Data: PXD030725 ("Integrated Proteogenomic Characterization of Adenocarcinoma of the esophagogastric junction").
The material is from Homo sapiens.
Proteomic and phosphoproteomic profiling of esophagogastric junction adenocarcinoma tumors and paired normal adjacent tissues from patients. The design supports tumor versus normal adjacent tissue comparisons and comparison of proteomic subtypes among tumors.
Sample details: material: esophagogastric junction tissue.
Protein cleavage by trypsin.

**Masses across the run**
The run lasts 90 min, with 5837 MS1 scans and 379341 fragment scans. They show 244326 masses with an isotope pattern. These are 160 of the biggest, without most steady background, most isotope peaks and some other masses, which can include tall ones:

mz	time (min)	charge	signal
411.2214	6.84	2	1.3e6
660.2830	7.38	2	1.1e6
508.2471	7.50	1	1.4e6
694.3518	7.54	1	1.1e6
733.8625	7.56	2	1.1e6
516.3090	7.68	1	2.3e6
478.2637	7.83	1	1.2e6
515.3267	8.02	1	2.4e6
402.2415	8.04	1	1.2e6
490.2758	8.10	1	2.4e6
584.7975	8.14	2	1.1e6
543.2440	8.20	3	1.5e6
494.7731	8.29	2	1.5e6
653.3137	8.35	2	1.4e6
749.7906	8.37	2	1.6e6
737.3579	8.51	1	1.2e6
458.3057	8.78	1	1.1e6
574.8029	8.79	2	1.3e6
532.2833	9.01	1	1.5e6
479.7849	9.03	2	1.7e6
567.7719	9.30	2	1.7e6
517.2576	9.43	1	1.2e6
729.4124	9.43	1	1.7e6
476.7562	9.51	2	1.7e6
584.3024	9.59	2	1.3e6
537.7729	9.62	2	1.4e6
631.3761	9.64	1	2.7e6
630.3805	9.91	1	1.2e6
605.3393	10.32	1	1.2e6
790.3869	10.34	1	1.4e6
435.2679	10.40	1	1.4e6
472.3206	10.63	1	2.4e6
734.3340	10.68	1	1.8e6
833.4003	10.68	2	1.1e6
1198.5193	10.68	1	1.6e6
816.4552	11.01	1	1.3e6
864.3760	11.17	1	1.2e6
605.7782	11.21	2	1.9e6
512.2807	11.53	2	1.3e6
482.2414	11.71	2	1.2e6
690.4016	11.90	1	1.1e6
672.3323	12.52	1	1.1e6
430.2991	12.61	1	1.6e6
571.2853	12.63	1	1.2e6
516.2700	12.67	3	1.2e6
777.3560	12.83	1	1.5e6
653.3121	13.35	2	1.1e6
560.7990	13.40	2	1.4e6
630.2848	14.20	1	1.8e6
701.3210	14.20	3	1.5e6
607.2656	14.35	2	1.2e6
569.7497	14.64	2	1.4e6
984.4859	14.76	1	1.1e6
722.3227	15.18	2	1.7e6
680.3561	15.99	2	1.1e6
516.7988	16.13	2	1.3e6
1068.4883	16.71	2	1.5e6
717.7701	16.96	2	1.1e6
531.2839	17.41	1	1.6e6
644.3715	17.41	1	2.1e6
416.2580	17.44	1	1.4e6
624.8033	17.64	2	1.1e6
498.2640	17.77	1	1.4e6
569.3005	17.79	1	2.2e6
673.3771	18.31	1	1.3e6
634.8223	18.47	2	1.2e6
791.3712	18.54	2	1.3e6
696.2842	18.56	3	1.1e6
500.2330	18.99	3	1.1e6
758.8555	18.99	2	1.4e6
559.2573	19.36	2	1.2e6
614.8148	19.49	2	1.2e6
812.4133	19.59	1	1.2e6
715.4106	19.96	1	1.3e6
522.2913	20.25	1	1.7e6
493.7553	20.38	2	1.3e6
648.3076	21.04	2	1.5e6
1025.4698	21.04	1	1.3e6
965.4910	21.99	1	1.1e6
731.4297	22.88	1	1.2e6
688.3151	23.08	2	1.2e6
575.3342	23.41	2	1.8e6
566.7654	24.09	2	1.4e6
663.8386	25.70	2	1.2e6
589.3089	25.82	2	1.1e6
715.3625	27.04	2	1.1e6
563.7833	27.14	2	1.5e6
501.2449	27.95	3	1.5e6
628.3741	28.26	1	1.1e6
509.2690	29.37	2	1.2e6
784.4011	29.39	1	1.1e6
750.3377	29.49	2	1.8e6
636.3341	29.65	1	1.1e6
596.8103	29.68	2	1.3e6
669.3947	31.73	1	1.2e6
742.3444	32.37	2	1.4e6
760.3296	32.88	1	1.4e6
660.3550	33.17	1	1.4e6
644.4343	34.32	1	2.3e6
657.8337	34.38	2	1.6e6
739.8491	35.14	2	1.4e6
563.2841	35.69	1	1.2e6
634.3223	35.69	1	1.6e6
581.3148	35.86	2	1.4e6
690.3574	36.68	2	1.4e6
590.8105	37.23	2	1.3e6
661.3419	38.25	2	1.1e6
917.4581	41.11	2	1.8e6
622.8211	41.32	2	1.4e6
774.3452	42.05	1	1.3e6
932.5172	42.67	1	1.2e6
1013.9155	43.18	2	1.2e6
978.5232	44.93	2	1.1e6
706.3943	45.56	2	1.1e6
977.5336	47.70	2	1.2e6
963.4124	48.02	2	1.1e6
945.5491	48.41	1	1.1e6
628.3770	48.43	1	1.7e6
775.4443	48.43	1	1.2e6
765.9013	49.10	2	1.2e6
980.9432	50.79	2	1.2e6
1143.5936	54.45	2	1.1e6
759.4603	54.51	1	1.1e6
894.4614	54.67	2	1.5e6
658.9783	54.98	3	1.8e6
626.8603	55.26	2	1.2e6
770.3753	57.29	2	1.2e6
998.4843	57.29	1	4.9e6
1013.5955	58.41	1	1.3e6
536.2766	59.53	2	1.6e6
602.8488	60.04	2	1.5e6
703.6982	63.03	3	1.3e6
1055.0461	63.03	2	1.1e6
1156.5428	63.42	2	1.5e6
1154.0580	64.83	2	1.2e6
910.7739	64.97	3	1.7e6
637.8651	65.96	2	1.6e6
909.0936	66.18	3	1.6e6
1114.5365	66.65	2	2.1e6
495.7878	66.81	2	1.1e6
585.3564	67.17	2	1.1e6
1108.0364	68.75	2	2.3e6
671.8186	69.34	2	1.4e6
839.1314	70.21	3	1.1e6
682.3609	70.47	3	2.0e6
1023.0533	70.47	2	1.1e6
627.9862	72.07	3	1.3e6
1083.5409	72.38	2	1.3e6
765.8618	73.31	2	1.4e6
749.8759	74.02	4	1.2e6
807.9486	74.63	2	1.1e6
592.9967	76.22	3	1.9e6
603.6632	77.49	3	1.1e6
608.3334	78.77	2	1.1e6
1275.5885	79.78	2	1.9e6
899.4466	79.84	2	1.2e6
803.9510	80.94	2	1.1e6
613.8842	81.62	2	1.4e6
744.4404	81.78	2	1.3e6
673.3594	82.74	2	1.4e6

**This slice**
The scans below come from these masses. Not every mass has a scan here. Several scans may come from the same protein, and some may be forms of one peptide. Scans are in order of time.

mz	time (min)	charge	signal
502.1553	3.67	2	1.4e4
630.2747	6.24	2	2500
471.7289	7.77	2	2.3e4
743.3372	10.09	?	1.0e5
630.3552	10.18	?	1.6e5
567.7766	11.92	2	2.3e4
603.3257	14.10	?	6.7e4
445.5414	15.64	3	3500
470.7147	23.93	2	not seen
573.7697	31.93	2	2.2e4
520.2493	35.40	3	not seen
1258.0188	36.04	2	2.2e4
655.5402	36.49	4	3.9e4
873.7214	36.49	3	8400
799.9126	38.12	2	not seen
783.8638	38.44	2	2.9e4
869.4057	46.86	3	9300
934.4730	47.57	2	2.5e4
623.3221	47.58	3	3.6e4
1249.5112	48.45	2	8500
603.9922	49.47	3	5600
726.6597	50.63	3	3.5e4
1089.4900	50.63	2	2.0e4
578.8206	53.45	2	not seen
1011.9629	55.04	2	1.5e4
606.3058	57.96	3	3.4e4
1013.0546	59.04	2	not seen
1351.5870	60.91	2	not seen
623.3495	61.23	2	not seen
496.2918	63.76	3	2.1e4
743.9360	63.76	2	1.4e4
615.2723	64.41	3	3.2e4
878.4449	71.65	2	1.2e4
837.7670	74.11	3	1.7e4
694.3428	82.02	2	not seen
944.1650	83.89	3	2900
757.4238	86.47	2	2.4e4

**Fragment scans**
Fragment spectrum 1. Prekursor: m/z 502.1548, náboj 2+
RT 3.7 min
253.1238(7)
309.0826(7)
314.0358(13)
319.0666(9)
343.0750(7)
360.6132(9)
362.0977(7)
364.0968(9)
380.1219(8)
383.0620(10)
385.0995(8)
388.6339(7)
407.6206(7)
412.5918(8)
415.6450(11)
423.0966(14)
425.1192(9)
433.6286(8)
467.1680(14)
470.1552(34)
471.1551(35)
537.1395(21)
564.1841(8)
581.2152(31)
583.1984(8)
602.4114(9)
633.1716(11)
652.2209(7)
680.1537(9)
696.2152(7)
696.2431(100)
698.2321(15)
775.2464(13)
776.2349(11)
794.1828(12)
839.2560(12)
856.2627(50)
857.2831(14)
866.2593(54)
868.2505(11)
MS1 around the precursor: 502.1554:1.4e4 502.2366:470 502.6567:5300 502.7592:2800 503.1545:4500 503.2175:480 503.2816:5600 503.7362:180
Fragment annotation: b3 at 423.0966, y3 at 467.1680, precursor-CH4SO++ at 470.1552, b4 at 537.1395, y4-NH3 at 564.1841, y4 at 581.2152, b5-CH4SO at 633.1716, b5-NH3 at 680.1537, y5 at 696.2431, y6-NH3 at 839.2560, y6 at 856.2627
Match: M(ox)C(cam)DNC(cam)C(cam)K
Certainty: secure, 99%

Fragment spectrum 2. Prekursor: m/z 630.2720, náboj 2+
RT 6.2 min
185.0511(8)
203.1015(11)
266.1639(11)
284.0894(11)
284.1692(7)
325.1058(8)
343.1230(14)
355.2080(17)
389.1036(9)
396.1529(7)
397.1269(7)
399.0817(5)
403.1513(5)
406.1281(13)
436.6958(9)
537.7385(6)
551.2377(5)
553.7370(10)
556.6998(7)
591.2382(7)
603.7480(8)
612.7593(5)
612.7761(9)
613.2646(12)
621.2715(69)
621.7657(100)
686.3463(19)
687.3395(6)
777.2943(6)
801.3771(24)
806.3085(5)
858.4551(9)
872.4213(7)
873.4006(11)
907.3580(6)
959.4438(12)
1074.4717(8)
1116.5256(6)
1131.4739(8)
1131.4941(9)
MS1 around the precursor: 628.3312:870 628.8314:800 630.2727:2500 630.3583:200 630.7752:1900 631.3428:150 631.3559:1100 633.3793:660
Fragment annotation: int(TT) at 203.1015, y2-H2O at 266.1639, b3-NH3 at 284.0894, y2 at 284.1692, y3 at 355.2080, y10++ at 537.7385, precursor-H2O++ at 621.2715, precursor-NH3++ at 621.7657, y6 at 686.3463, y7 at 801.3771, y8 at 872.4213, y9 at 959.4438, y10 at 1074.4717, y11 at 1131.4941
Match: QGDSADETTAHK
Certainty: secure, 99%

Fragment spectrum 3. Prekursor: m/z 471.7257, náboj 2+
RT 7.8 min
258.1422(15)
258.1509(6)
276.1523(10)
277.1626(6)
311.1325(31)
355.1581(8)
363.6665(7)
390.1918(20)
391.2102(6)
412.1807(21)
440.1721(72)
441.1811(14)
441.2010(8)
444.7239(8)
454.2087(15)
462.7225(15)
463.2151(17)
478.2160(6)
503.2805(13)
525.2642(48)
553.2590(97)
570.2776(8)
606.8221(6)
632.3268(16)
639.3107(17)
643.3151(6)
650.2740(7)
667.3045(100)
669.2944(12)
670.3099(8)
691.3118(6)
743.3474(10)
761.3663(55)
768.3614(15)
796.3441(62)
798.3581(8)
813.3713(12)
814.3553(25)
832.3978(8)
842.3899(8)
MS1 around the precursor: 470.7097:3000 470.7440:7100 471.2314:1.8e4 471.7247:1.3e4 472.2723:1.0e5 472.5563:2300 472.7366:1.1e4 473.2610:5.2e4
Fragment annotation: none made
Match: no confident match

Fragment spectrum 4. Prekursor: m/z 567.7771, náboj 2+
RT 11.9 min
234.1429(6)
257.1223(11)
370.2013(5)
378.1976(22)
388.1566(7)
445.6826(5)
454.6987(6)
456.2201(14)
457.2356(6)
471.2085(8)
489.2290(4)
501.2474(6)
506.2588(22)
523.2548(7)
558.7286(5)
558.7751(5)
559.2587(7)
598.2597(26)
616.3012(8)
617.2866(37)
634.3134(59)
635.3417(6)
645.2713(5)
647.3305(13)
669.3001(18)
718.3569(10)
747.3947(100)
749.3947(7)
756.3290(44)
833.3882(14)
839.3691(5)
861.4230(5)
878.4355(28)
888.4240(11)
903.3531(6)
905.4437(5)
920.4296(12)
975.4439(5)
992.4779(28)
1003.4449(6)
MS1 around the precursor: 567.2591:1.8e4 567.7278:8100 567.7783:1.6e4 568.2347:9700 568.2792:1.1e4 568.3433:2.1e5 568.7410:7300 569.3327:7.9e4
Fragment annotation: y2 at 234.1429, b3 at 257.1223, y4 at 378.1976, int(LQQS) at 457.2356, y5-NH3 at 489.2290, b5 at 501.2474, y5 at 506.2588, y10-H2O++ at 523.2548, precursor-H2O++ at 558.7751, precursor-NH3++ at 559.2587, y6-H2O at 616.3012, y6-NH3 at 617.2866, y6 at 634.3134, y7 at 747.3947, y8 at 878.4355, y9-NH3 at 975.4439, y9 at 992.4779
Match: AANMLQQSGSK
Certainty: secure, 99%

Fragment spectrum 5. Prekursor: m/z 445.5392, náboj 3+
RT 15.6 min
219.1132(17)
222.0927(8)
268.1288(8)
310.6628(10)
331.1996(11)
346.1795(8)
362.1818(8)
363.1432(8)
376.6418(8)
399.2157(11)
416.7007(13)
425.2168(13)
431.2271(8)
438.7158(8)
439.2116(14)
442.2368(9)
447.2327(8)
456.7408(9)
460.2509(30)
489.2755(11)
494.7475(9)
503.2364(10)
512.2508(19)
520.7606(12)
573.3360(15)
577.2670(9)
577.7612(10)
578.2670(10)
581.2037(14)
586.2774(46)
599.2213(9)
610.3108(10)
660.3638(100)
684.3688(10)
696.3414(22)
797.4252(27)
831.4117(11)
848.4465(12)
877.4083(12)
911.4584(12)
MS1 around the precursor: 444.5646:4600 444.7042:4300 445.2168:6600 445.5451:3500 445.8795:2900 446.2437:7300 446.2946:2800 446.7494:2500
Fragment annotation: y7++ at 399.2157, y4-H2O at 442.2368, y8-H2O++ at 447.2327, y4 at 460.2509, y9-NH3++ at 512.2508, y9++ at 520.7606, y5 at 573.3360, y10-H2O++ at 577.2670, y10-NH3++ at 577.7612, y10-NH3++ isotope at 578.2670, y10++ at 586.2774, y6 at 660.3638, y7 at 797.4252, y8 at 911.4584
Match: YMENHSIEGVR
Certainty: secure, 99%

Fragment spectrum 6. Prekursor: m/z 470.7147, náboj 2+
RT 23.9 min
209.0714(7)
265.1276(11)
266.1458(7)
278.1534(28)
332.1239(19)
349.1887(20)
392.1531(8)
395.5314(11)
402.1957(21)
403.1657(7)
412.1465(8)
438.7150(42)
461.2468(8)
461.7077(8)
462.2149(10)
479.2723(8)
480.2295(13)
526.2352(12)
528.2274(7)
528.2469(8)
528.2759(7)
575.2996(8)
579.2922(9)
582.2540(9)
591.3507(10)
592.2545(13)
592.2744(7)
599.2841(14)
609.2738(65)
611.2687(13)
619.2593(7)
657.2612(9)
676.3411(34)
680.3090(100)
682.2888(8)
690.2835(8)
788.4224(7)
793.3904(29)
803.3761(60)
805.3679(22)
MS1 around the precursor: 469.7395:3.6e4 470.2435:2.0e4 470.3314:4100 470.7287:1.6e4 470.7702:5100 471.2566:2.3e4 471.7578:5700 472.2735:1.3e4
Fragment annotation: y2 at 278.1534, int(AEM) at 332.1239, y3 at 349.1887, int(AEMA) at 403.1657, precursor-CH4SO++ at 438.7150, precursor-H2O++ at 461.7077, y4 at 480.2295, b5-CH4SO at 528.2469, b5 at 592.2545, b6-CH4SO at 599.2841, y5 at 609.2738, y6 at 680.3090, y7 at 793.3904
Match: M(ox)LAEMAMK
Certainty: secure, 99%

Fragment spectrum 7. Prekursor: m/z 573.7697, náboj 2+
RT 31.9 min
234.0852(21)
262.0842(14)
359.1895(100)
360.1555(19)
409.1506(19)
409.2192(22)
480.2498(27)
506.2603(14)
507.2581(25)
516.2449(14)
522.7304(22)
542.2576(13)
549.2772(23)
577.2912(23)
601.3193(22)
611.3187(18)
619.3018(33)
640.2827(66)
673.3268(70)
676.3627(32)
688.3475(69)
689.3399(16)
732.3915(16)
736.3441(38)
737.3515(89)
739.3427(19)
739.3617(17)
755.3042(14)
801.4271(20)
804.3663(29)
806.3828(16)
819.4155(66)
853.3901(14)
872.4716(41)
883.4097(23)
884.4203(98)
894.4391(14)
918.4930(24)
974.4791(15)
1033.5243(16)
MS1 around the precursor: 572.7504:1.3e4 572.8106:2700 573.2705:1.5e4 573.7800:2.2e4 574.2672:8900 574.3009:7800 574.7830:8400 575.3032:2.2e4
Fragment annotation: b4 at 409.2192, b5 at 480.2498, y4 at 507.2581, b6 at 640.2827, b7 at 739.3617, b8 at 853.3901
Match: SHAIAC(cam)VNQF
Certainty: favoured, 75%

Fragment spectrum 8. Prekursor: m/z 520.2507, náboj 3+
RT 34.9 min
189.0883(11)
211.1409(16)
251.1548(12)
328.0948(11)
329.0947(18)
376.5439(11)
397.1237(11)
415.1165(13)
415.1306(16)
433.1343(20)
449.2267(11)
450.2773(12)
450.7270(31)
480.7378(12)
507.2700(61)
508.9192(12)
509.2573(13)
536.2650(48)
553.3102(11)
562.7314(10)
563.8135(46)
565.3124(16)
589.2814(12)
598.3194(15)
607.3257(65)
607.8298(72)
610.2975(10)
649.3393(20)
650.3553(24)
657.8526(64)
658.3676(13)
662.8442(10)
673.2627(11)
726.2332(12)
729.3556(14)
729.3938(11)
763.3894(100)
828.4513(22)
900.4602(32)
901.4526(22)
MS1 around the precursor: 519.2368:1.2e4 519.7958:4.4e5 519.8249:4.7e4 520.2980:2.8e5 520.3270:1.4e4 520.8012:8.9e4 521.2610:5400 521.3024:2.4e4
Fragment annotation: b3-H2O at 328.0948, b4-H2O at 415.1306, b4 at 433.1343, y7++ at 450.7270, y8++ at 507.2700, y4 at 536.2650, y9++ at 563.8135, y10-H2O++ at 598.3194, y10++ at 607.3257, y10++ isotope at 607.8298, y11-NH3++ at 649.3393, y11++ at 657.8526, y6 at 763.3894
Match: C(pyrocam)TTSILHNLSHHR
Certainty: favoured, 75%

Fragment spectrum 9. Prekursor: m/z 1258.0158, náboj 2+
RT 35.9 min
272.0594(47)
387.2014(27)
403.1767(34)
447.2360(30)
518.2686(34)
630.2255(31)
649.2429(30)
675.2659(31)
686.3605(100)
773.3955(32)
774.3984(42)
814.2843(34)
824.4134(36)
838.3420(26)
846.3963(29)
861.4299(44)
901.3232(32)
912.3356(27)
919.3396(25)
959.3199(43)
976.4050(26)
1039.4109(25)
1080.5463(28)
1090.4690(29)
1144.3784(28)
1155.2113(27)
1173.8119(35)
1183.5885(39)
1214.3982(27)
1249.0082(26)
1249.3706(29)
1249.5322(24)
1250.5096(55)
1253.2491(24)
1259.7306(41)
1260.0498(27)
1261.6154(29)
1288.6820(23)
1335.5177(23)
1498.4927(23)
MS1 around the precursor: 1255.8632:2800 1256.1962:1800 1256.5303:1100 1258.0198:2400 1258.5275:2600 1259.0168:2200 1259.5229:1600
Fragment annotation: y3 at 447.2360, y4 at 518.2686, y6 at 686.3605, y7 at 773.3955, b8-H2O at 901.3232, b8 at 919.3396, precursor-H2O++ at 1249.0082, y11-H2O at 1249.5322, y11-NH3 at 1250.5096
Match: QC(cam)LEDSDAGASNEYDSSPAAWNK
Certainty: uncertain, 60%

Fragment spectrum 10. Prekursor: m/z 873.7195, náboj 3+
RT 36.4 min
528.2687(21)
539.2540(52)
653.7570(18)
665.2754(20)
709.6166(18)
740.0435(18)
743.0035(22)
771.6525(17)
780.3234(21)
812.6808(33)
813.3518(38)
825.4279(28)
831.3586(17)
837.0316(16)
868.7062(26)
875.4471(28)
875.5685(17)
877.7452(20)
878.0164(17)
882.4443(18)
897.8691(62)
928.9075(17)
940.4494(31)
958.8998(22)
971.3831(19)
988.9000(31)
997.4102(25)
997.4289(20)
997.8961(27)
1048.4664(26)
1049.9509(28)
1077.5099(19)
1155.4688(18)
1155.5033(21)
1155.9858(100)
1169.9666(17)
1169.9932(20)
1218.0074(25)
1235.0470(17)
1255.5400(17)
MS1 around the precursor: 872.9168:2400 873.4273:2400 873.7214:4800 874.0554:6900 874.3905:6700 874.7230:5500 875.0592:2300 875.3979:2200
Fragment annotation: b5 at 528.2687, y8++ at 539.2540, y6 at 825.4279, b14-H2O++ at 831.3586, b15++ at 897.8691, y7 at 940.4494, y8 at 1077.5099, b19++ at 1155.5033, y19++ at 1218.0074
Match: IAVDEVHC(cam)C(cam)SQWGHDFRPDYK
Certainty: probable, 90%

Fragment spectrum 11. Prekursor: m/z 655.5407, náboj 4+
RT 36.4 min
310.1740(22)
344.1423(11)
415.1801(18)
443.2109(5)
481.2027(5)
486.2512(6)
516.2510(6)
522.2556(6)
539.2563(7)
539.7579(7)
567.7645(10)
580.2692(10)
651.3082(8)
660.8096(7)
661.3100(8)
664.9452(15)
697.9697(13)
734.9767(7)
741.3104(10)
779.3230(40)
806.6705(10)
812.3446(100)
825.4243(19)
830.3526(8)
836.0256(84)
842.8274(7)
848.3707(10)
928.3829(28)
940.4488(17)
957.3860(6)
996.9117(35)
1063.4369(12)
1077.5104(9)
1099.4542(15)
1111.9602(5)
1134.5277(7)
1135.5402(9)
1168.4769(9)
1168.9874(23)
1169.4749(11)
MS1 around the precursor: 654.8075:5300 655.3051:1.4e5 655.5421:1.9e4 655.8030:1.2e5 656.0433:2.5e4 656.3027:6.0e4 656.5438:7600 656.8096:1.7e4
The same neutral mass as scan 10, at another charge and at about the same time. Shared peaks include that scan's y6, y7, y8 and y8++.
Fragment annotation: y2 at 310.1740, int(VDE) at 344.1423, int(AVDE) at 415.1801, int(VDEV) at 443.2109, int(DEVH) at 481.2027, int(DFRP) at 516.2510, y4 at 522.2556, y8++ at 539.2563, y8++ isotope at 539.7579, y9++ at 567.7645, y10++ at 660.8096, y10++ isotope at 661.3100, y15+++ at 664.9452, y16+++ at 697.9697, y18+++ at 779.3230, y19+++ at 812.3446, y6 at 825.4243, y20+++ at 836.0256, y13++ at 848.3707, y14++ at 928.3829, y7 at 940.4488, y15++ at 996.9117, y8 at 1077.5104, y9 at 1134.5277, y9 isotope at 1135.5402, y18++ at 1168.4769, y18++ isotope at 1168.9874
Match: IAVDEVHC(cam)C(cam)SQWGHDFRPDYK
Certainty: secure, 99%

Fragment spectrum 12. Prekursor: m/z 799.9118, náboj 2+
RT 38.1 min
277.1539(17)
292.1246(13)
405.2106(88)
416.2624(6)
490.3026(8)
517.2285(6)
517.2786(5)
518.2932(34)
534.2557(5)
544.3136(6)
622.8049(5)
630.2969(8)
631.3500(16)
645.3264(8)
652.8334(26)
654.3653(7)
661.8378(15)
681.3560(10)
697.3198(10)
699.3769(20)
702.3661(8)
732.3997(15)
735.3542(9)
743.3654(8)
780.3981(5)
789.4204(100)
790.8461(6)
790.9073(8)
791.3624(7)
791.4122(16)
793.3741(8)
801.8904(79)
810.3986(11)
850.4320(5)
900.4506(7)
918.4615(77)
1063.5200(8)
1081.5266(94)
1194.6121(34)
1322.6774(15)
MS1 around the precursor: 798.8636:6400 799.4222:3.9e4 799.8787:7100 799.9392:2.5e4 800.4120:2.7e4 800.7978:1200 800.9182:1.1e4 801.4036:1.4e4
Fragment annotation: b2 at 277.1539, b3 at 405.2106, y3 at 416.2624, a4 at 490.3026, b4 at 518.2932, int(QIYE) at 534.2557, y4 at 544.3136, y5 at 631.3500, y11-H2O++ at 652.8334, y11++ at 661.8378, b5 at 681.3560, y6 at 732.3997, y12++ at 743.3654, y7 at 789.4204, precursor-H2O++ at 790.9073, precursor-NH3++ at 791.4122, b6-NH3 at 793.3741, b6 at 810.3986, y8-H2O at 900.4506, y8 at 918.4615, y9-H2O at 1063.5200, y9 at 1081.5266, y10 at 1194.6121, y11 at 1322.6774
Match: IYQIYEGTSQIQR
Certainty: secure, 99%

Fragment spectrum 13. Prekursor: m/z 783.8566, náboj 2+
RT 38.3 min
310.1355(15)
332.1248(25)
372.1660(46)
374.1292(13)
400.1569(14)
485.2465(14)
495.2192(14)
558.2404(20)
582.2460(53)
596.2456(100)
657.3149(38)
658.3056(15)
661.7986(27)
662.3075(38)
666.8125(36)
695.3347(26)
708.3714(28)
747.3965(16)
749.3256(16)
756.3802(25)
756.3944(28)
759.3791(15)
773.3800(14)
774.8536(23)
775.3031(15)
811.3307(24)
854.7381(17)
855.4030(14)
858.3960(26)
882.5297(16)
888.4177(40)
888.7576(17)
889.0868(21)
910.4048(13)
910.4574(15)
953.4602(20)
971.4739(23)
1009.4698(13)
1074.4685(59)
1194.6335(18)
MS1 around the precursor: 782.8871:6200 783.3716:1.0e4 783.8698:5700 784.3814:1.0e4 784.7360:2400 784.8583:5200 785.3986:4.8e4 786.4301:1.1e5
Fragment annotation: b3 at 372.1660, b4 at 558.2404, y5 at 596.2456, b5 at 657.3149, y11-NH3++ at 658.3056, y11++ at 666.8125, b6 at 756.3802, precursor-H2O++ at 774.8536, y7 at 811.3307, y8 at 910.4048, b8-H2O at 953.4602, b8 at 971.4739, y9 at 1009.4698
Match: YAHWVVSQPPDMH
Certainty: secure, 99%

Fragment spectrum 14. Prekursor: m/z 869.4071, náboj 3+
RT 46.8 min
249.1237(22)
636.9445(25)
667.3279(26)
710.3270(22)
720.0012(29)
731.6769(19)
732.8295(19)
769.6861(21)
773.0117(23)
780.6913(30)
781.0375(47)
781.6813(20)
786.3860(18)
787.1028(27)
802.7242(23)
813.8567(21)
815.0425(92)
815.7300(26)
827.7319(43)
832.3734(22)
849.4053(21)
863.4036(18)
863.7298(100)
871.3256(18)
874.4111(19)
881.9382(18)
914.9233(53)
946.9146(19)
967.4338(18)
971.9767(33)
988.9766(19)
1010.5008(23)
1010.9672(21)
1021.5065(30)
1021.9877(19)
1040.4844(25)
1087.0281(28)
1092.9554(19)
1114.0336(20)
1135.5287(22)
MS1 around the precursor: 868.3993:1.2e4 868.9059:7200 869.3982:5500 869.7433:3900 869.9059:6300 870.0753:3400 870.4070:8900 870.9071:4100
Fragment annotation: y2-H2O at 249.1237, y14++ at 849.4053, precursor-H2O+++ at 863.4036, precursor-NH3+++ at 863.7298, y15++ at 914.9233
Match: YSNSNVIMHETSQYHVQHLATF
Certainty: uncertain, 60%

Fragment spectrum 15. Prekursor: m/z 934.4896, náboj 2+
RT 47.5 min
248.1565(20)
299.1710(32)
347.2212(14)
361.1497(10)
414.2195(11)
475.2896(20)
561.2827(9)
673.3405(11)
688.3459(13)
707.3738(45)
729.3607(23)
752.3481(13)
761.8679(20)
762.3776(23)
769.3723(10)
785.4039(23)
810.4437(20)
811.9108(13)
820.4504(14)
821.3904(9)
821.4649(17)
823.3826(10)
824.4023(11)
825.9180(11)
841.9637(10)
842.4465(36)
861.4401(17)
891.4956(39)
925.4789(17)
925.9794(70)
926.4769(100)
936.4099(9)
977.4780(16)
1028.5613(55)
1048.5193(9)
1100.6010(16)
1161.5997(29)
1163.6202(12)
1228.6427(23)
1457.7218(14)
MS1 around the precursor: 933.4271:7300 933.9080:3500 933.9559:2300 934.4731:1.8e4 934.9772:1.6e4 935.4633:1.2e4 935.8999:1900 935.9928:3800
Fragment annotation: y2 at 248.1565, b3 at 299.1710, y4 at 475.2896, b13-H2O++ at 688.3459, y6 at 707.3738, b7-NH3 at 752.3481, b7 at 769.3723, y14++ at 785.4039, y7 at 820.4504, b8-NH3 at 823.3826, y15++ at 841.9637, b16++ at 861.4401, y8 at 891.4956, precursor-H2O++ at 925.4789, precursor-NH3++ at 925.9794, precursor-NH3++ isotope at 926.4769, b9 at 977.4780, y9 at 1028.5613, b10 at 1048.5193, b11 at 1161.5997, y11 at 1228.6427
Match: ANLLNNEAHAITMQVTK
Certainty: secure, 99%

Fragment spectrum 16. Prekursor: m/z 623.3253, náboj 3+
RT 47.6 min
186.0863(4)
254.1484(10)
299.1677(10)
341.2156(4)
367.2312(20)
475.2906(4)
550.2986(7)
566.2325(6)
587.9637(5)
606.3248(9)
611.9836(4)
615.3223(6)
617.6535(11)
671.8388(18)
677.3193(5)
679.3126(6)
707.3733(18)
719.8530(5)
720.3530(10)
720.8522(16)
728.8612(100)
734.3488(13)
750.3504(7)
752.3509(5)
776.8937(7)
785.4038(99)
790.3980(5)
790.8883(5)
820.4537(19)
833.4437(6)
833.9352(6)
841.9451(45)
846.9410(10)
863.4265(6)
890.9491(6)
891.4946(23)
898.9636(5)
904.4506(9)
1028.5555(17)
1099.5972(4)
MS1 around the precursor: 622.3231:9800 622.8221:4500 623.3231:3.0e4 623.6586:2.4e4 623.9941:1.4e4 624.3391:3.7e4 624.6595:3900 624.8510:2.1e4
Same neutral mass as scan 15, at another charge and at about the same time. Shared peaks include scan 15's b3, y4, y6, y7, y8, y9, y14++ and y15++.
Fragment annotation: b2 at 186.0863, b3 at 299.1677, int(NLL) at 341.2156, y4 at 475.2906, y10++ at 550.2986, y5 at 606.3248, precursor-NH3+++ at 617.6535, y12++ at 671.8388, y6 at 707.3733, y13-H2O++ at 719.8530, y13-NH3++ at 720.3530, y13-NH3++ isotope at 720.8522, y13++ at 728.8612, b7-NH3 at 752.3509, y14-NH3++ at 776.8937, y14++ at 785.4038, y7 at 820.4537, y15++ at 841.9451, y8 at 891.4946, y16++ at 898.9636, y9 at 1028.5555, y10 at 1099.5972
Match: ANLLNNEAHAITMQVTK
Certainty: secure, 99%

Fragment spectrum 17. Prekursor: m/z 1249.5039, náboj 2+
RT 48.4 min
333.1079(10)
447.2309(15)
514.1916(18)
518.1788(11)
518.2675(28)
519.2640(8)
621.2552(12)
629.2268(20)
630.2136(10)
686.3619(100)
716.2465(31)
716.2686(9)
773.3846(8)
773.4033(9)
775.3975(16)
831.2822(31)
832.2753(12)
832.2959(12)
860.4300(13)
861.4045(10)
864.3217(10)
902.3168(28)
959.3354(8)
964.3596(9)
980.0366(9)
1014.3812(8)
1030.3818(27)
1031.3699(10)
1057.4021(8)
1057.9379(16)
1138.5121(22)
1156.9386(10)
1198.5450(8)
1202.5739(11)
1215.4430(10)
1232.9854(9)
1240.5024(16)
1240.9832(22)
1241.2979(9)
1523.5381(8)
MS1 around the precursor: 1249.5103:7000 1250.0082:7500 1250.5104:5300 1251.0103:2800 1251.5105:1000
Fragment annotation: y3 at 447.2309, b4 at 514.1916, y4 at 518.2675, b5 at 629.2268, y6 at 686.3619, b6 at 716.2465, y7 at 773.4033, b7 at 831.2822, y8 at 860.4300, b8 at 902.3168, b9 at 959.3354, b10 at 1030.3818, y10 at 1138.5121, precursor-H2O++ at 1240.5024, precursor-NH3++ at 1240.9832, b14 at 1523.5381
Match: (pyro)-QC(cam)LEDSDAGASNEYDSSPAAWNK
Certainty: secure, 99%

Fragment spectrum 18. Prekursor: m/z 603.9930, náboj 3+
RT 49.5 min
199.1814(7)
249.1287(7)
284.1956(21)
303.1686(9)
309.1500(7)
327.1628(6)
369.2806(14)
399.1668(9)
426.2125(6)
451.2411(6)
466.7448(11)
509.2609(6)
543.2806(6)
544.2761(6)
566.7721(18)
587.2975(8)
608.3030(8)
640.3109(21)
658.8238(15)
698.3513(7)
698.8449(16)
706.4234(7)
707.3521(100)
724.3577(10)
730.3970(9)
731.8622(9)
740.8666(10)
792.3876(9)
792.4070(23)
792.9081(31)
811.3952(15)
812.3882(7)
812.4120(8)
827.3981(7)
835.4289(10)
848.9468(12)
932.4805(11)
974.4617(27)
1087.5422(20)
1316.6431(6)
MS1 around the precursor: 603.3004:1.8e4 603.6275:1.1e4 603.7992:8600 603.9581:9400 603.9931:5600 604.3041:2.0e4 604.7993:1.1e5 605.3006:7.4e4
Fragment annotation: a2 at 199.1814, b3 at 284.1956, int(PTQ) at 327.1628, y8++ at 544.2761, y4 at 587.2975, y9++ at 608.3030, y10++ at 658.8238, y11-H2O++ at 698.3513, y11-NH3++ at 698.8449, y11++ at 707.3521, y5 at 724.3577, y13++ at 792.4070, y13++ isotope at 792.9081, y6 at 811.3952, y14++ at 848.9468, y7 at 974.4617, y8 at 1087.5422, y10 at 1316.6431
Match: ILGIPTQLYSHHFQR
Certainty: secure, 99%

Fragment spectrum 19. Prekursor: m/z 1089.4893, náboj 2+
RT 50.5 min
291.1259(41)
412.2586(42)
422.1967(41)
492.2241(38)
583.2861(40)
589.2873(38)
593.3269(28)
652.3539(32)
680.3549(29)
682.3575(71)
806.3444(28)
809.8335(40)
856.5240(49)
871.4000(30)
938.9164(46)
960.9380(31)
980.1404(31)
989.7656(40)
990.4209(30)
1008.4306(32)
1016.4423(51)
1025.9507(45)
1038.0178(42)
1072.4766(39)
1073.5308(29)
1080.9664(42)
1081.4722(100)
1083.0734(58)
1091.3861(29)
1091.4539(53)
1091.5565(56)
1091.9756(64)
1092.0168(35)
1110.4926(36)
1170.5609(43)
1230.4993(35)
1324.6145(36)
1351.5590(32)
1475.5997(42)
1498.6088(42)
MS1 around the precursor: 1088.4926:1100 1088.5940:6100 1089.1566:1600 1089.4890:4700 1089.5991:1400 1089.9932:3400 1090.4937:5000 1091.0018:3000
Fragment annotation: y4 at 492.2241, b6 at 680.3549, y13-NH3++ at 809.8335, b17++ at 1016.4423, b10 at 1170.5609, y11 at 1351.5590
Match: VLMAQHFDEVWNSEAC(cam)NK
Certainty: probable, 90%

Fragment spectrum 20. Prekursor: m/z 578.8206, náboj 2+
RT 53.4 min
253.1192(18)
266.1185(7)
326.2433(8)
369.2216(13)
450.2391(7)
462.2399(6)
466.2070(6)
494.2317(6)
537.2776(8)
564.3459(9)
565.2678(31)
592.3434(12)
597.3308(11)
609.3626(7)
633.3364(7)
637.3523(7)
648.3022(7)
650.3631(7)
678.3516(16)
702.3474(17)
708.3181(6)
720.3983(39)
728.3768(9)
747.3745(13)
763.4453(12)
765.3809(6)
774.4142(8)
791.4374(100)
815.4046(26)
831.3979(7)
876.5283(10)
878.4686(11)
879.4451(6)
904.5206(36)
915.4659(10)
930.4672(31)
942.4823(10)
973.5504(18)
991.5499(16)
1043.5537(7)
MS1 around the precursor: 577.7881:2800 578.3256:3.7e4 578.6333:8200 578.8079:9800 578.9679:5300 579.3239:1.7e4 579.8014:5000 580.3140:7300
Fragment annotation: y2 at 253.1192, b3 at 326.2433, int(VEHQ) at 494.2317, a5 at 564.3459, b5 at 592.3434, y6 at 702.3474, b6 at 720.3983, a7 at 763.4453, b7-NH3 at 774.4142, b7 at 791.4374, y7 at 831.3979, a8 at 876.5283, b8 at 904.5206, y8 at 930.4672, b9-H2O at 973.5504, b9 at 991.5499, y9 at 1043.5537
Match: LLVEHQAISF
Certainty: secure, 99%

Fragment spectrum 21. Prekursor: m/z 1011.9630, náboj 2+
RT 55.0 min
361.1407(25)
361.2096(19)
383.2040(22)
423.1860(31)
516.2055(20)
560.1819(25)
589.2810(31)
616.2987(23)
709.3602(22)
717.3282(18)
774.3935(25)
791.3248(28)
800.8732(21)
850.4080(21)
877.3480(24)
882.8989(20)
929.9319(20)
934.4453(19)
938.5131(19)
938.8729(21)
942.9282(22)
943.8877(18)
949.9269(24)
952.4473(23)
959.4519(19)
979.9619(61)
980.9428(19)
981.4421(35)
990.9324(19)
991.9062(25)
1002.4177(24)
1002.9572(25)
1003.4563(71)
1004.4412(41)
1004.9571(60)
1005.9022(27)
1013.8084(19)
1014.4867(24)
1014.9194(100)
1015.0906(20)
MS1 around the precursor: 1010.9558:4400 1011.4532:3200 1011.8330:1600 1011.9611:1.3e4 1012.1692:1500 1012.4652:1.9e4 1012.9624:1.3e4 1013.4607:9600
Fragment annotation: b5 at 589.2810, y16-NH3++ at 929.9319, precursor-H2O++ at 1002.9572, precursor-NH3++ at 1003.4563
Match: M(ox)LWAAFEEQQGNINEAR
Certainty: outside chance, 20%
Other contenders: MLW(ox)AAFEEQQGNINEAR - outside chance, 5%

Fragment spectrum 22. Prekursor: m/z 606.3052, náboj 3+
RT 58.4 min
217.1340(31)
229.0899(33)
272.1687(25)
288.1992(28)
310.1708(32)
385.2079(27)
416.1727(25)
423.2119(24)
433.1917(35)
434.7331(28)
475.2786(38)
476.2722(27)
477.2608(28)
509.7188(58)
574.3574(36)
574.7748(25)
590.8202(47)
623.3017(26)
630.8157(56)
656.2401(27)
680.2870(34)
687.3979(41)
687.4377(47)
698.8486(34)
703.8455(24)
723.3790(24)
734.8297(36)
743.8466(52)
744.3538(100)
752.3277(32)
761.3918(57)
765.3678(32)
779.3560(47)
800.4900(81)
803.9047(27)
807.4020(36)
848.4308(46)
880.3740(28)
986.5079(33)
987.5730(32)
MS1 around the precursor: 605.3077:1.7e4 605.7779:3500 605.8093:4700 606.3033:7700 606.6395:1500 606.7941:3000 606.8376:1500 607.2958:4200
Fragment annotation: b6 at 680.2870, y6 at 687.3979, b13-H2O++ at 734.8297, b13++ at 743.8466, b14++ at 779.3560, y7 at 800.4900, b8 at 880.3740
Match: HGNLEEAEHLLQDAIK
Certainty: probable, 90%

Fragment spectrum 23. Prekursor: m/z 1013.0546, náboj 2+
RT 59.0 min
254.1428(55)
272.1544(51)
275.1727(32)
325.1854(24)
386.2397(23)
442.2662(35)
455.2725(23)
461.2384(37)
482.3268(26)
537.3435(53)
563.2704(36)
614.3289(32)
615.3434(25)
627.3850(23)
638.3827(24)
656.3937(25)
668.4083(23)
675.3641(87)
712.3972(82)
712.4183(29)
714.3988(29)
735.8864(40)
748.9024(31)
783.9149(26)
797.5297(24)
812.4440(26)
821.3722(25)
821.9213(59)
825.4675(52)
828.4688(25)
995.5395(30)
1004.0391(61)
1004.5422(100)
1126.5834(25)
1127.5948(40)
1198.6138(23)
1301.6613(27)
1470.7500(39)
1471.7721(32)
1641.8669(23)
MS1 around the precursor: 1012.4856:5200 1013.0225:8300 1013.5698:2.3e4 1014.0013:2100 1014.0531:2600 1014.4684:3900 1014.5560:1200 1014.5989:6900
Fragment annotation: y2 at 275.1727, b5 at 442.2662, y4 at 461.2384, b6-H2O at 537.3435, b7-H2O at 638.3827, b7 at 656.3937, y6 at 675.3641, y14++ at 735.8864, y15-NH3++ at 783.9149, b9 at 828.4688, precursor-H2O++ at 1004.0391, precursor-NH3++ at 1004.5422, y10 at 1126.5834, y14 at 1470.7500
Match: ASLIGLTATATNHVLTDAQK
Certainty: favoured, 80%

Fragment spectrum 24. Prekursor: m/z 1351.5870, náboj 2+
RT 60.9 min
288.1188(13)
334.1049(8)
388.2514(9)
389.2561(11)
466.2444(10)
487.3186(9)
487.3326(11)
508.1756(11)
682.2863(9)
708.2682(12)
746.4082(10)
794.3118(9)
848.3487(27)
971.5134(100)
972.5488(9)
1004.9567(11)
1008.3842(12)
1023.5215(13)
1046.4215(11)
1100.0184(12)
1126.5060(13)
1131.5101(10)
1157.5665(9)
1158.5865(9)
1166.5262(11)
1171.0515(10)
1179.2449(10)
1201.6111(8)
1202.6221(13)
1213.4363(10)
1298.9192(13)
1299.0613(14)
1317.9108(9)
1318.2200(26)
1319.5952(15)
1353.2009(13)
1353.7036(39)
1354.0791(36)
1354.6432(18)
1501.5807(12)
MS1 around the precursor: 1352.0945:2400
Fragment annotation: y4 at 388.2514, y5 at 487.3186, y8 at 746.4082, b7 at 848.3487, y11 at 971.5134, b8 at 1008.3842, y22++ at 1171.0515, y13 at 1201.6111, precursor-CH4SO++ at 1319.5952, b12 at 1501.5807
Match: MTEEPLM(ox)C(cam)AYC(cam)VTEPGAGSDVAGIK
Certainty: uncertain, 50%
Other contenders: M(ox)TEEPLMC(cam)AYC(cam)VTEPGAGSDVAGIK - uncertain, 40%

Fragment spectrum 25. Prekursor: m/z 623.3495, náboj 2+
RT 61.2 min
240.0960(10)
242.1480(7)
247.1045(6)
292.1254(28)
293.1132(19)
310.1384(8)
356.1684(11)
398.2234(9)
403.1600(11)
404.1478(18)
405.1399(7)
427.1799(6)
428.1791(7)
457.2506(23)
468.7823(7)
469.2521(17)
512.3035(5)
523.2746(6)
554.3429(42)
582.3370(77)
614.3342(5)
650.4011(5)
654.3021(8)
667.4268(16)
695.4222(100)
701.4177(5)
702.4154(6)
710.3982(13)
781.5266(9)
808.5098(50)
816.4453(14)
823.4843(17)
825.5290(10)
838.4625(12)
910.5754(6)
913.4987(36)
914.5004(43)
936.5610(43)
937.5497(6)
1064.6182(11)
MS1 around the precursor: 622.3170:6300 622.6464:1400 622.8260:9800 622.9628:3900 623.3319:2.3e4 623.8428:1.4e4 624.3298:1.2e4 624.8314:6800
Fragment annotation: int(IQ) at 242.1480, y2-H2O at 292.1254, y2-NH3 at 293.1132, y2 at 310.1384, int(AHF) at 356.1684, b8++ at 468.7823, int(IAHF) at 469.2521, a5 at 554.3429, b5 at 582.3370, a6 at 667.4268, b6 at 695.4222, b7 at 808.5098, b8 at 936.5610, b9 at 1064.6182
Match: IIAHFLIQQY
Certainty: secure, 99%

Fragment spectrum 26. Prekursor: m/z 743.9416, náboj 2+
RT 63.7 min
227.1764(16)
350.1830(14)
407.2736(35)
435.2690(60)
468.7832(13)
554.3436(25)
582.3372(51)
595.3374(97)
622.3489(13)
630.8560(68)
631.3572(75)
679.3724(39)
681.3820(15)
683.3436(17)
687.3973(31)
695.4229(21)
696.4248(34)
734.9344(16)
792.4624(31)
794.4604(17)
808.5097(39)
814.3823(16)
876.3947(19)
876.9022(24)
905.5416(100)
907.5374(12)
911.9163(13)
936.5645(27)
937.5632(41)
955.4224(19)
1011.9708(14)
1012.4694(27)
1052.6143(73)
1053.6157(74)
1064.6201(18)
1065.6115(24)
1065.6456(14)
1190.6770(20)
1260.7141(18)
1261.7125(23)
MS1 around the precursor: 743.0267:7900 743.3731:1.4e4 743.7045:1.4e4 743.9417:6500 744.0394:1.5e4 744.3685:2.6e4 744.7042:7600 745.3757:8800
Relative to scan 25, this peptide measures about 241.18 Da heavier. The peaks in common include scan 25's b5, b6, b7, b8, b8++ and b9.
Fragment annotation: b2 at 227.1764, a4 at 407.2736, b4 at 435.2690, b8++ at 468.7832, a5 at 554.3436, b5 at 582.3372, y9++ at 595.3374, y10-NH3++ at 622.3489, y10++ at 630.8560, y10++ isotope at 631.3572, y5 at 679.3724, y11++ at 687.3973, b6 at 695.4229, precursor-H2O++ at 734.9344, y6 at 792.4624, b7 at 808.5097, y7 at 905.5416, b8 at 936.5645, y8 at 1052.6143, y8 isotope at 1053.6157, b9 at 1064.6201, y10 at 1260.7141, y10 isotope at 1261.7125
Match: IIAHFLIQQYLK
Certainty: secure, 99%

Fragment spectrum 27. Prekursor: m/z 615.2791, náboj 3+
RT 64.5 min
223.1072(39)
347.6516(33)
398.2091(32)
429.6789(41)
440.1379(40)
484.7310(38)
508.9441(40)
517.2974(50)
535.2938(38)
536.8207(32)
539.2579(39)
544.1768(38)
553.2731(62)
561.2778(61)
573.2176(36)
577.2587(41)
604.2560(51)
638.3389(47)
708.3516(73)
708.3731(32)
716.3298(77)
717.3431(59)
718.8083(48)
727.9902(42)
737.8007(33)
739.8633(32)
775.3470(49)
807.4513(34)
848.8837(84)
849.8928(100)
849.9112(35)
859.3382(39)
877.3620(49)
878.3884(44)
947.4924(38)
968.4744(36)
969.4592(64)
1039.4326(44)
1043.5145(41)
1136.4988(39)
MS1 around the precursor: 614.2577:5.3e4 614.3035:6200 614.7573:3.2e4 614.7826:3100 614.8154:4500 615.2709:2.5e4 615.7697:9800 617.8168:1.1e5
Fragment annotation: b7++ at 484.7310, y4 at 553.2731, int(FIHY) at 561.2778, b5 at 708.3516, y5 at 716.3298, y10++ at 718.8083, y11++ at 775.3470, y12++ at 848.8837, y6-NH3 at 859.3382, b7 at 968.4744, y7 at 1039.4326, y8 at 1136.4988
Match: FFIHYPYC(cam)YGYWK
Certainty: secure, 99%

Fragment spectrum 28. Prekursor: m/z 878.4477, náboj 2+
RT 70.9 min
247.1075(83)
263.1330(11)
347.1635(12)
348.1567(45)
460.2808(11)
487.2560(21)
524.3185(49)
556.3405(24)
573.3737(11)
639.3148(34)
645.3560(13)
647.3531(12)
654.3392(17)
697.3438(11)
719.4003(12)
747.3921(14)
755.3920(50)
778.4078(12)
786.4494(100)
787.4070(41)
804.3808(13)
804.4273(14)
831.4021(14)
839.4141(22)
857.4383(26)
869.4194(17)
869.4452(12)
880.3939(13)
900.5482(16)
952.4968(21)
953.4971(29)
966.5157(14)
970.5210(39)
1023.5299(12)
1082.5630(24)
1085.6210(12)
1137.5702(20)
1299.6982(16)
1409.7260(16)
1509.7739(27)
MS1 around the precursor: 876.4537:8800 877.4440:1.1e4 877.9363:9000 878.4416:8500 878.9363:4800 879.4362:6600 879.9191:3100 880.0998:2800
Fragment annotation: y2 at 247.1075, y3 at 348.1567, b14-H2O++ at 639.3148, b16++ at 755.3920, y9 at 804.3808, b8 at 839.4141, precursor-H2O++ at 869.4452, b9 at 952.4968, b10 at 1023.5299, b12 at 1137.5702, b16 at 1509.7739
Match: TLADHLGMIAGGTGITPM
Certainty: probable, 85%

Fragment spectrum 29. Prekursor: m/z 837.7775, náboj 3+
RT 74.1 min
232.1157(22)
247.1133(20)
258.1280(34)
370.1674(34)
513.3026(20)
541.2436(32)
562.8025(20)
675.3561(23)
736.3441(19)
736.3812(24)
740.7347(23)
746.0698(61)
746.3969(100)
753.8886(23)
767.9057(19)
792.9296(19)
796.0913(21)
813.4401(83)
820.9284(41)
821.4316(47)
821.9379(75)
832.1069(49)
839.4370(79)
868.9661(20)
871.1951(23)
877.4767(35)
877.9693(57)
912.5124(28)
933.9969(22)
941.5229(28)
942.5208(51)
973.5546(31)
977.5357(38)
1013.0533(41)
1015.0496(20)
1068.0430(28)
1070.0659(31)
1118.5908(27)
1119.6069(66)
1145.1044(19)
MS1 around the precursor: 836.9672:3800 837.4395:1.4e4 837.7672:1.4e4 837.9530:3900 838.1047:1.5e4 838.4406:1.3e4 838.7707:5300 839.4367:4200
Fragment annotation: b2-H2O at 258.1280, int(PNAS) at 370.1674, b5-NH3 at 541.2436, y6 at 675.3561, y22+++ at 746.0698, y16++ at 820.9284, y16++ isotope at 821.4316, y16++ 2nd isotope at 821.9379, precursor-NH3+++ at 832.1069, y17-NH3++ at 868.9661, y17++ at 877.4767, y18++ at 933.9969, y19++ at 977.5357, y20++ at 1013.0533, y21++ at 1070.0659, y22++ at 1118.5908
Match: QFPNASLIGLTATATNHVLTDAQK
Certainty: probable, 90%

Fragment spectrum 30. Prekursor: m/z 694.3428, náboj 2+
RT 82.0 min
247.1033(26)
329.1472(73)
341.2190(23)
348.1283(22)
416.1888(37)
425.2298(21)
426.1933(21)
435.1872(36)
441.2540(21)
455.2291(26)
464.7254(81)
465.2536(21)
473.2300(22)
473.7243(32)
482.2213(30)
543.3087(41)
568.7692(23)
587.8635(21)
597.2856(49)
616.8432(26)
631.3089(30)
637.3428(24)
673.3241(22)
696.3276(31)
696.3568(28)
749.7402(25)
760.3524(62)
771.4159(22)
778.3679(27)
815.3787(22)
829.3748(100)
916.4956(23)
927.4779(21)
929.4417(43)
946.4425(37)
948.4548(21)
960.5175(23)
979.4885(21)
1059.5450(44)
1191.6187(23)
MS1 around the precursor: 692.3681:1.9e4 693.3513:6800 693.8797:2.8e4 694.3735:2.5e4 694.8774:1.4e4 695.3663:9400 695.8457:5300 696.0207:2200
Fragment annotation: y2 at 329.1472, b4 at 435.1872, b6 at 631.3089, b7-CH4SO at 696.3568, b7 at 760.3524, b8-H2O at 829.3748, b9 at 946.4425, b10 at 1059.5450
Match: M(ox)LSSPVESVLFY
Certainty: favoured, 80%

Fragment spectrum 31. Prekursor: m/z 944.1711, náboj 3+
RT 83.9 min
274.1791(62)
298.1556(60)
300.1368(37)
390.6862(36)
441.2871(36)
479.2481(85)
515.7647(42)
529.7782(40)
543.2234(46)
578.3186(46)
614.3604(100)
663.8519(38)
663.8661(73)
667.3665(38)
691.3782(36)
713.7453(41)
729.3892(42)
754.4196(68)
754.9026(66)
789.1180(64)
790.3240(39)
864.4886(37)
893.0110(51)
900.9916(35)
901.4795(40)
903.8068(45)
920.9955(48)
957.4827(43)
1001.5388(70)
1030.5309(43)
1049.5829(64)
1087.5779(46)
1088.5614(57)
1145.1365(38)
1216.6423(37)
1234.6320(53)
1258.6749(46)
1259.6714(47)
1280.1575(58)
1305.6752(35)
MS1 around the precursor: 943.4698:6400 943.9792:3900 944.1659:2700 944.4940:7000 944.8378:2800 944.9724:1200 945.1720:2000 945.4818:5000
Fragment annotation: b2-NH3 at 298.1556, b8++ at 479.2481, y9++ at 515.7647, b10++ at 578.3186, y5 at 614.3604, y6 at 729.3892, b14-H2O++ at 754.4196, b14-NH3++ at 754.9026, b17++ at 900.9916, y25+++ at 901.4795, b8 at 957.4827, y19++ at 1001.5388, y9 at 1030.5309, y20-NH3++ at 1049.5829, y10 at 1087.5779, y11-H2O at 1216.6423, y11 at 1234.6320, y24++ at 1258.6749, y12 at 1305.6752
Match: KWSANEIQVVVATVAFGMGIDKPDVR
Certainty: probable, 90%

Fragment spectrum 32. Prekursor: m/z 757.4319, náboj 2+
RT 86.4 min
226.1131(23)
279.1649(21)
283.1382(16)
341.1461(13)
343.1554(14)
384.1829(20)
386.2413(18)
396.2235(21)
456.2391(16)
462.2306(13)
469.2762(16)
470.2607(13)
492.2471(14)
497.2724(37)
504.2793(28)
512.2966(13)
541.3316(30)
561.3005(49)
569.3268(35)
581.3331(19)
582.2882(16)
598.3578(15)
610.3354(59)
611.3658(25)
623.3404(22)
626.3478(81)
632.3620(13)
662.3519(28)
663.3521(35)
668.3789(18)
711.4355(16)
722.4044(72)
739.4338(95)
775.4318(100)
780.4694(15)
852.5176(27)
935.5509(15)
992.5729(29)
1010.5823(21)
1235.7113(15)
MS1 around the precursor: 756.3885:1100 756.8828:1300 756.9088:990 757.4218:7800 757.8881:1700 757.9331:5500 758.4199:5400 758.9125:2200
Fragment annotation: y2 at 279.1649, int(GPQ) at 283.1382, int(TGPQ) at 384.1829, int(GPQL) at 396.2235, b4 at 456.2391, y4 at 504.2793, a5 at 541.3316, y5 at 561.3005, b5 at 569.3268, b6 at 626.3478, y6 at 662.3519, a7 at 711.4355, b7-NH3 at 722.4044, b7 at 739.4338, y7 at 775.4318, b8 at 852.5176, b9-H2O at 935.5509, b10-H2O at 992.5729, b10 at 1010.5823
Match: IVENLGILTGPQLF
Certainty: secure, 99%

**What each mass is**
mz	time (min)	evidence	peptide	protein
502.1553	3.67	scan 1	M(ox)C(cam)DNC(cam)C(cam)K	RECQL
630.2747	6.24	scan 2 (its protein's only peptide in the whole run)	QGDSADETTAHK	CMTM3 (rests on one peptide)
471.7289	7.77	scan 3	not assigned	-
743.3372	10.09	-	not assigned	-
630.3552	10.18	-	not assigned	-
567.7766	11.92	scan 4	AANMLQQSGSK	RECQL
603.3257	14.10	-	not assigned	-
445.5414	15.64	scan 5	YMENHSIEGVR	PRPF39
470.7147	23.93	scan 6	M(ox)LAEMAMK	ACADM
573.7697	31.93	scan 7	SHAIAC(cam)VNQF (uncertain)	TNPO2, if the peptide is right
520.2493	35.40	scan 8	C(pyrocam)TTSILHNLSHHR (uncertain)	JUP, if the peptide is right
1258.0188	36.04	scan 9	QC(cam)LEDSDAGASNEYDSSPAAWNK (uncertain)	RECQL, if the peptide is right
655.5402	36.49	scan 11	IAVDEVHC(cam)C(cam)SQWGHDFRPDYK	RECQL
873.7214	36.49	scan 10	IAVDEVHC(cam)C(cam)SQWGHDFRPDYK	RECQL
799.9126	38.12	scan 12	IYQIYEGTSQIQR	ACADM
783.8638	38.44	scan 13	YAHWVVSQPPDMH	TNPO2
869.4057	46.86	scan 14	YSNSNVIMHETSQYHVQHLATF (uncertain)	EPS8L2, if the peptide is right
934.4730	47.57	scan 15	ANLLNNEAHAITMQVTK	RECQL
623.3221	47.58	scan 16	ANLLNNEAHAITMQVTK	RECQL
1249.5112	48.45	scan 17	(pyro)-QC(cam)LEDSDAGASNEYDSSPAAWNK	RECQL
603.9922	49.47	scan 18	ILGIPTQLYSHHFQR	PRPF39
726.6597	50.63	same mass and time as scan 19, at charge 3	VLMAQHFDEVWNSEAC(cam)NK	RECQL
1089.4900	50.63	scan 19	VLMAQHFDEVWNSEAC(cam)NK	RECQL
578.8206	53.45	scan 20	LLVEHQAISF	ACADM
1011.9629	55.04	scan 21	M(ox)LWAAFEEQQGNINEAR (only a guess)	PRPF39, if the peptide is right
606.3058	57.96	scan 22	HGNLEEAEHLLQDAIK	PRPF39
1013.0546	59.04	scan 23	ASLIGLTATATNHVLTDAQK (uncertain)	RECQL, if the peptide is right
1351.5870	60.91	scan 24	MTEEPLM(ox)C(cam)AYC(cam)VTEPGAGSDVAGIK (site uncertain)	ACADM
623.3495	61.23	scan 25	IIAHFLIQQY	RECQL
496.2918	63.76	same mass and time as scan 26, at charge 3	IIAHFLIQQYLK	RECQL
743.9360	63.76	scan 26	IIAHFLIQQYLK	RECQL
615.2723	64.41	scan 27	FFIHYPYC(cam)YGYWK	PRPF39
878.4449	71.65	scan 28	TLADHLGMIAGGTGITPM	CYB5R2
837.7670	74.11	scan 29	QFPNASLIGLTATATNHVLTDAQK	RECQL
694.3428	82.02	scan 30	M(ox)LSSPVESVLFY (uncertain)	JUP, if the peptide is right
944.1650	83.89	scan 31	KWSANEIQVVVATVAFGMGIDKPDVR	RECQL
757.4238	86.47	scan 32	IVENLGILTGPQLF	EPS8L2

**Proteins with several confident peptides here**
- Scans 1, 4, 10, 11, 15, 16, 17, 19, 25, 26, 29 and 31: 10 peptides of ATP-dependent DNA helicase Q1 (RECQL, P46063). These scans cover residues 48-70, 216-236, 244-267, 359-384, 456-480, 545-556, 576-592 and 627-637 of its 649 residues. Scans 9 and 23 may belong here too.
- Scans 5, 18, 22 and 27: 4 peptides of Pre-mRNA-processing factor 39 (PRPF39, Q86UA1). These scans cover residues 121-133, 232-246, 396-406 and 468-483 of its 669 residues. Scan 21 may belong here too.
- Scans 6, 12, 20 and 24: 4 peptides of Medium-chain specific acyl-CoA dehydrogenase, mitochondrial (ACADM, P11310). These scans cover residues 149-173, 312-329 and 396-408 of its 421 residues.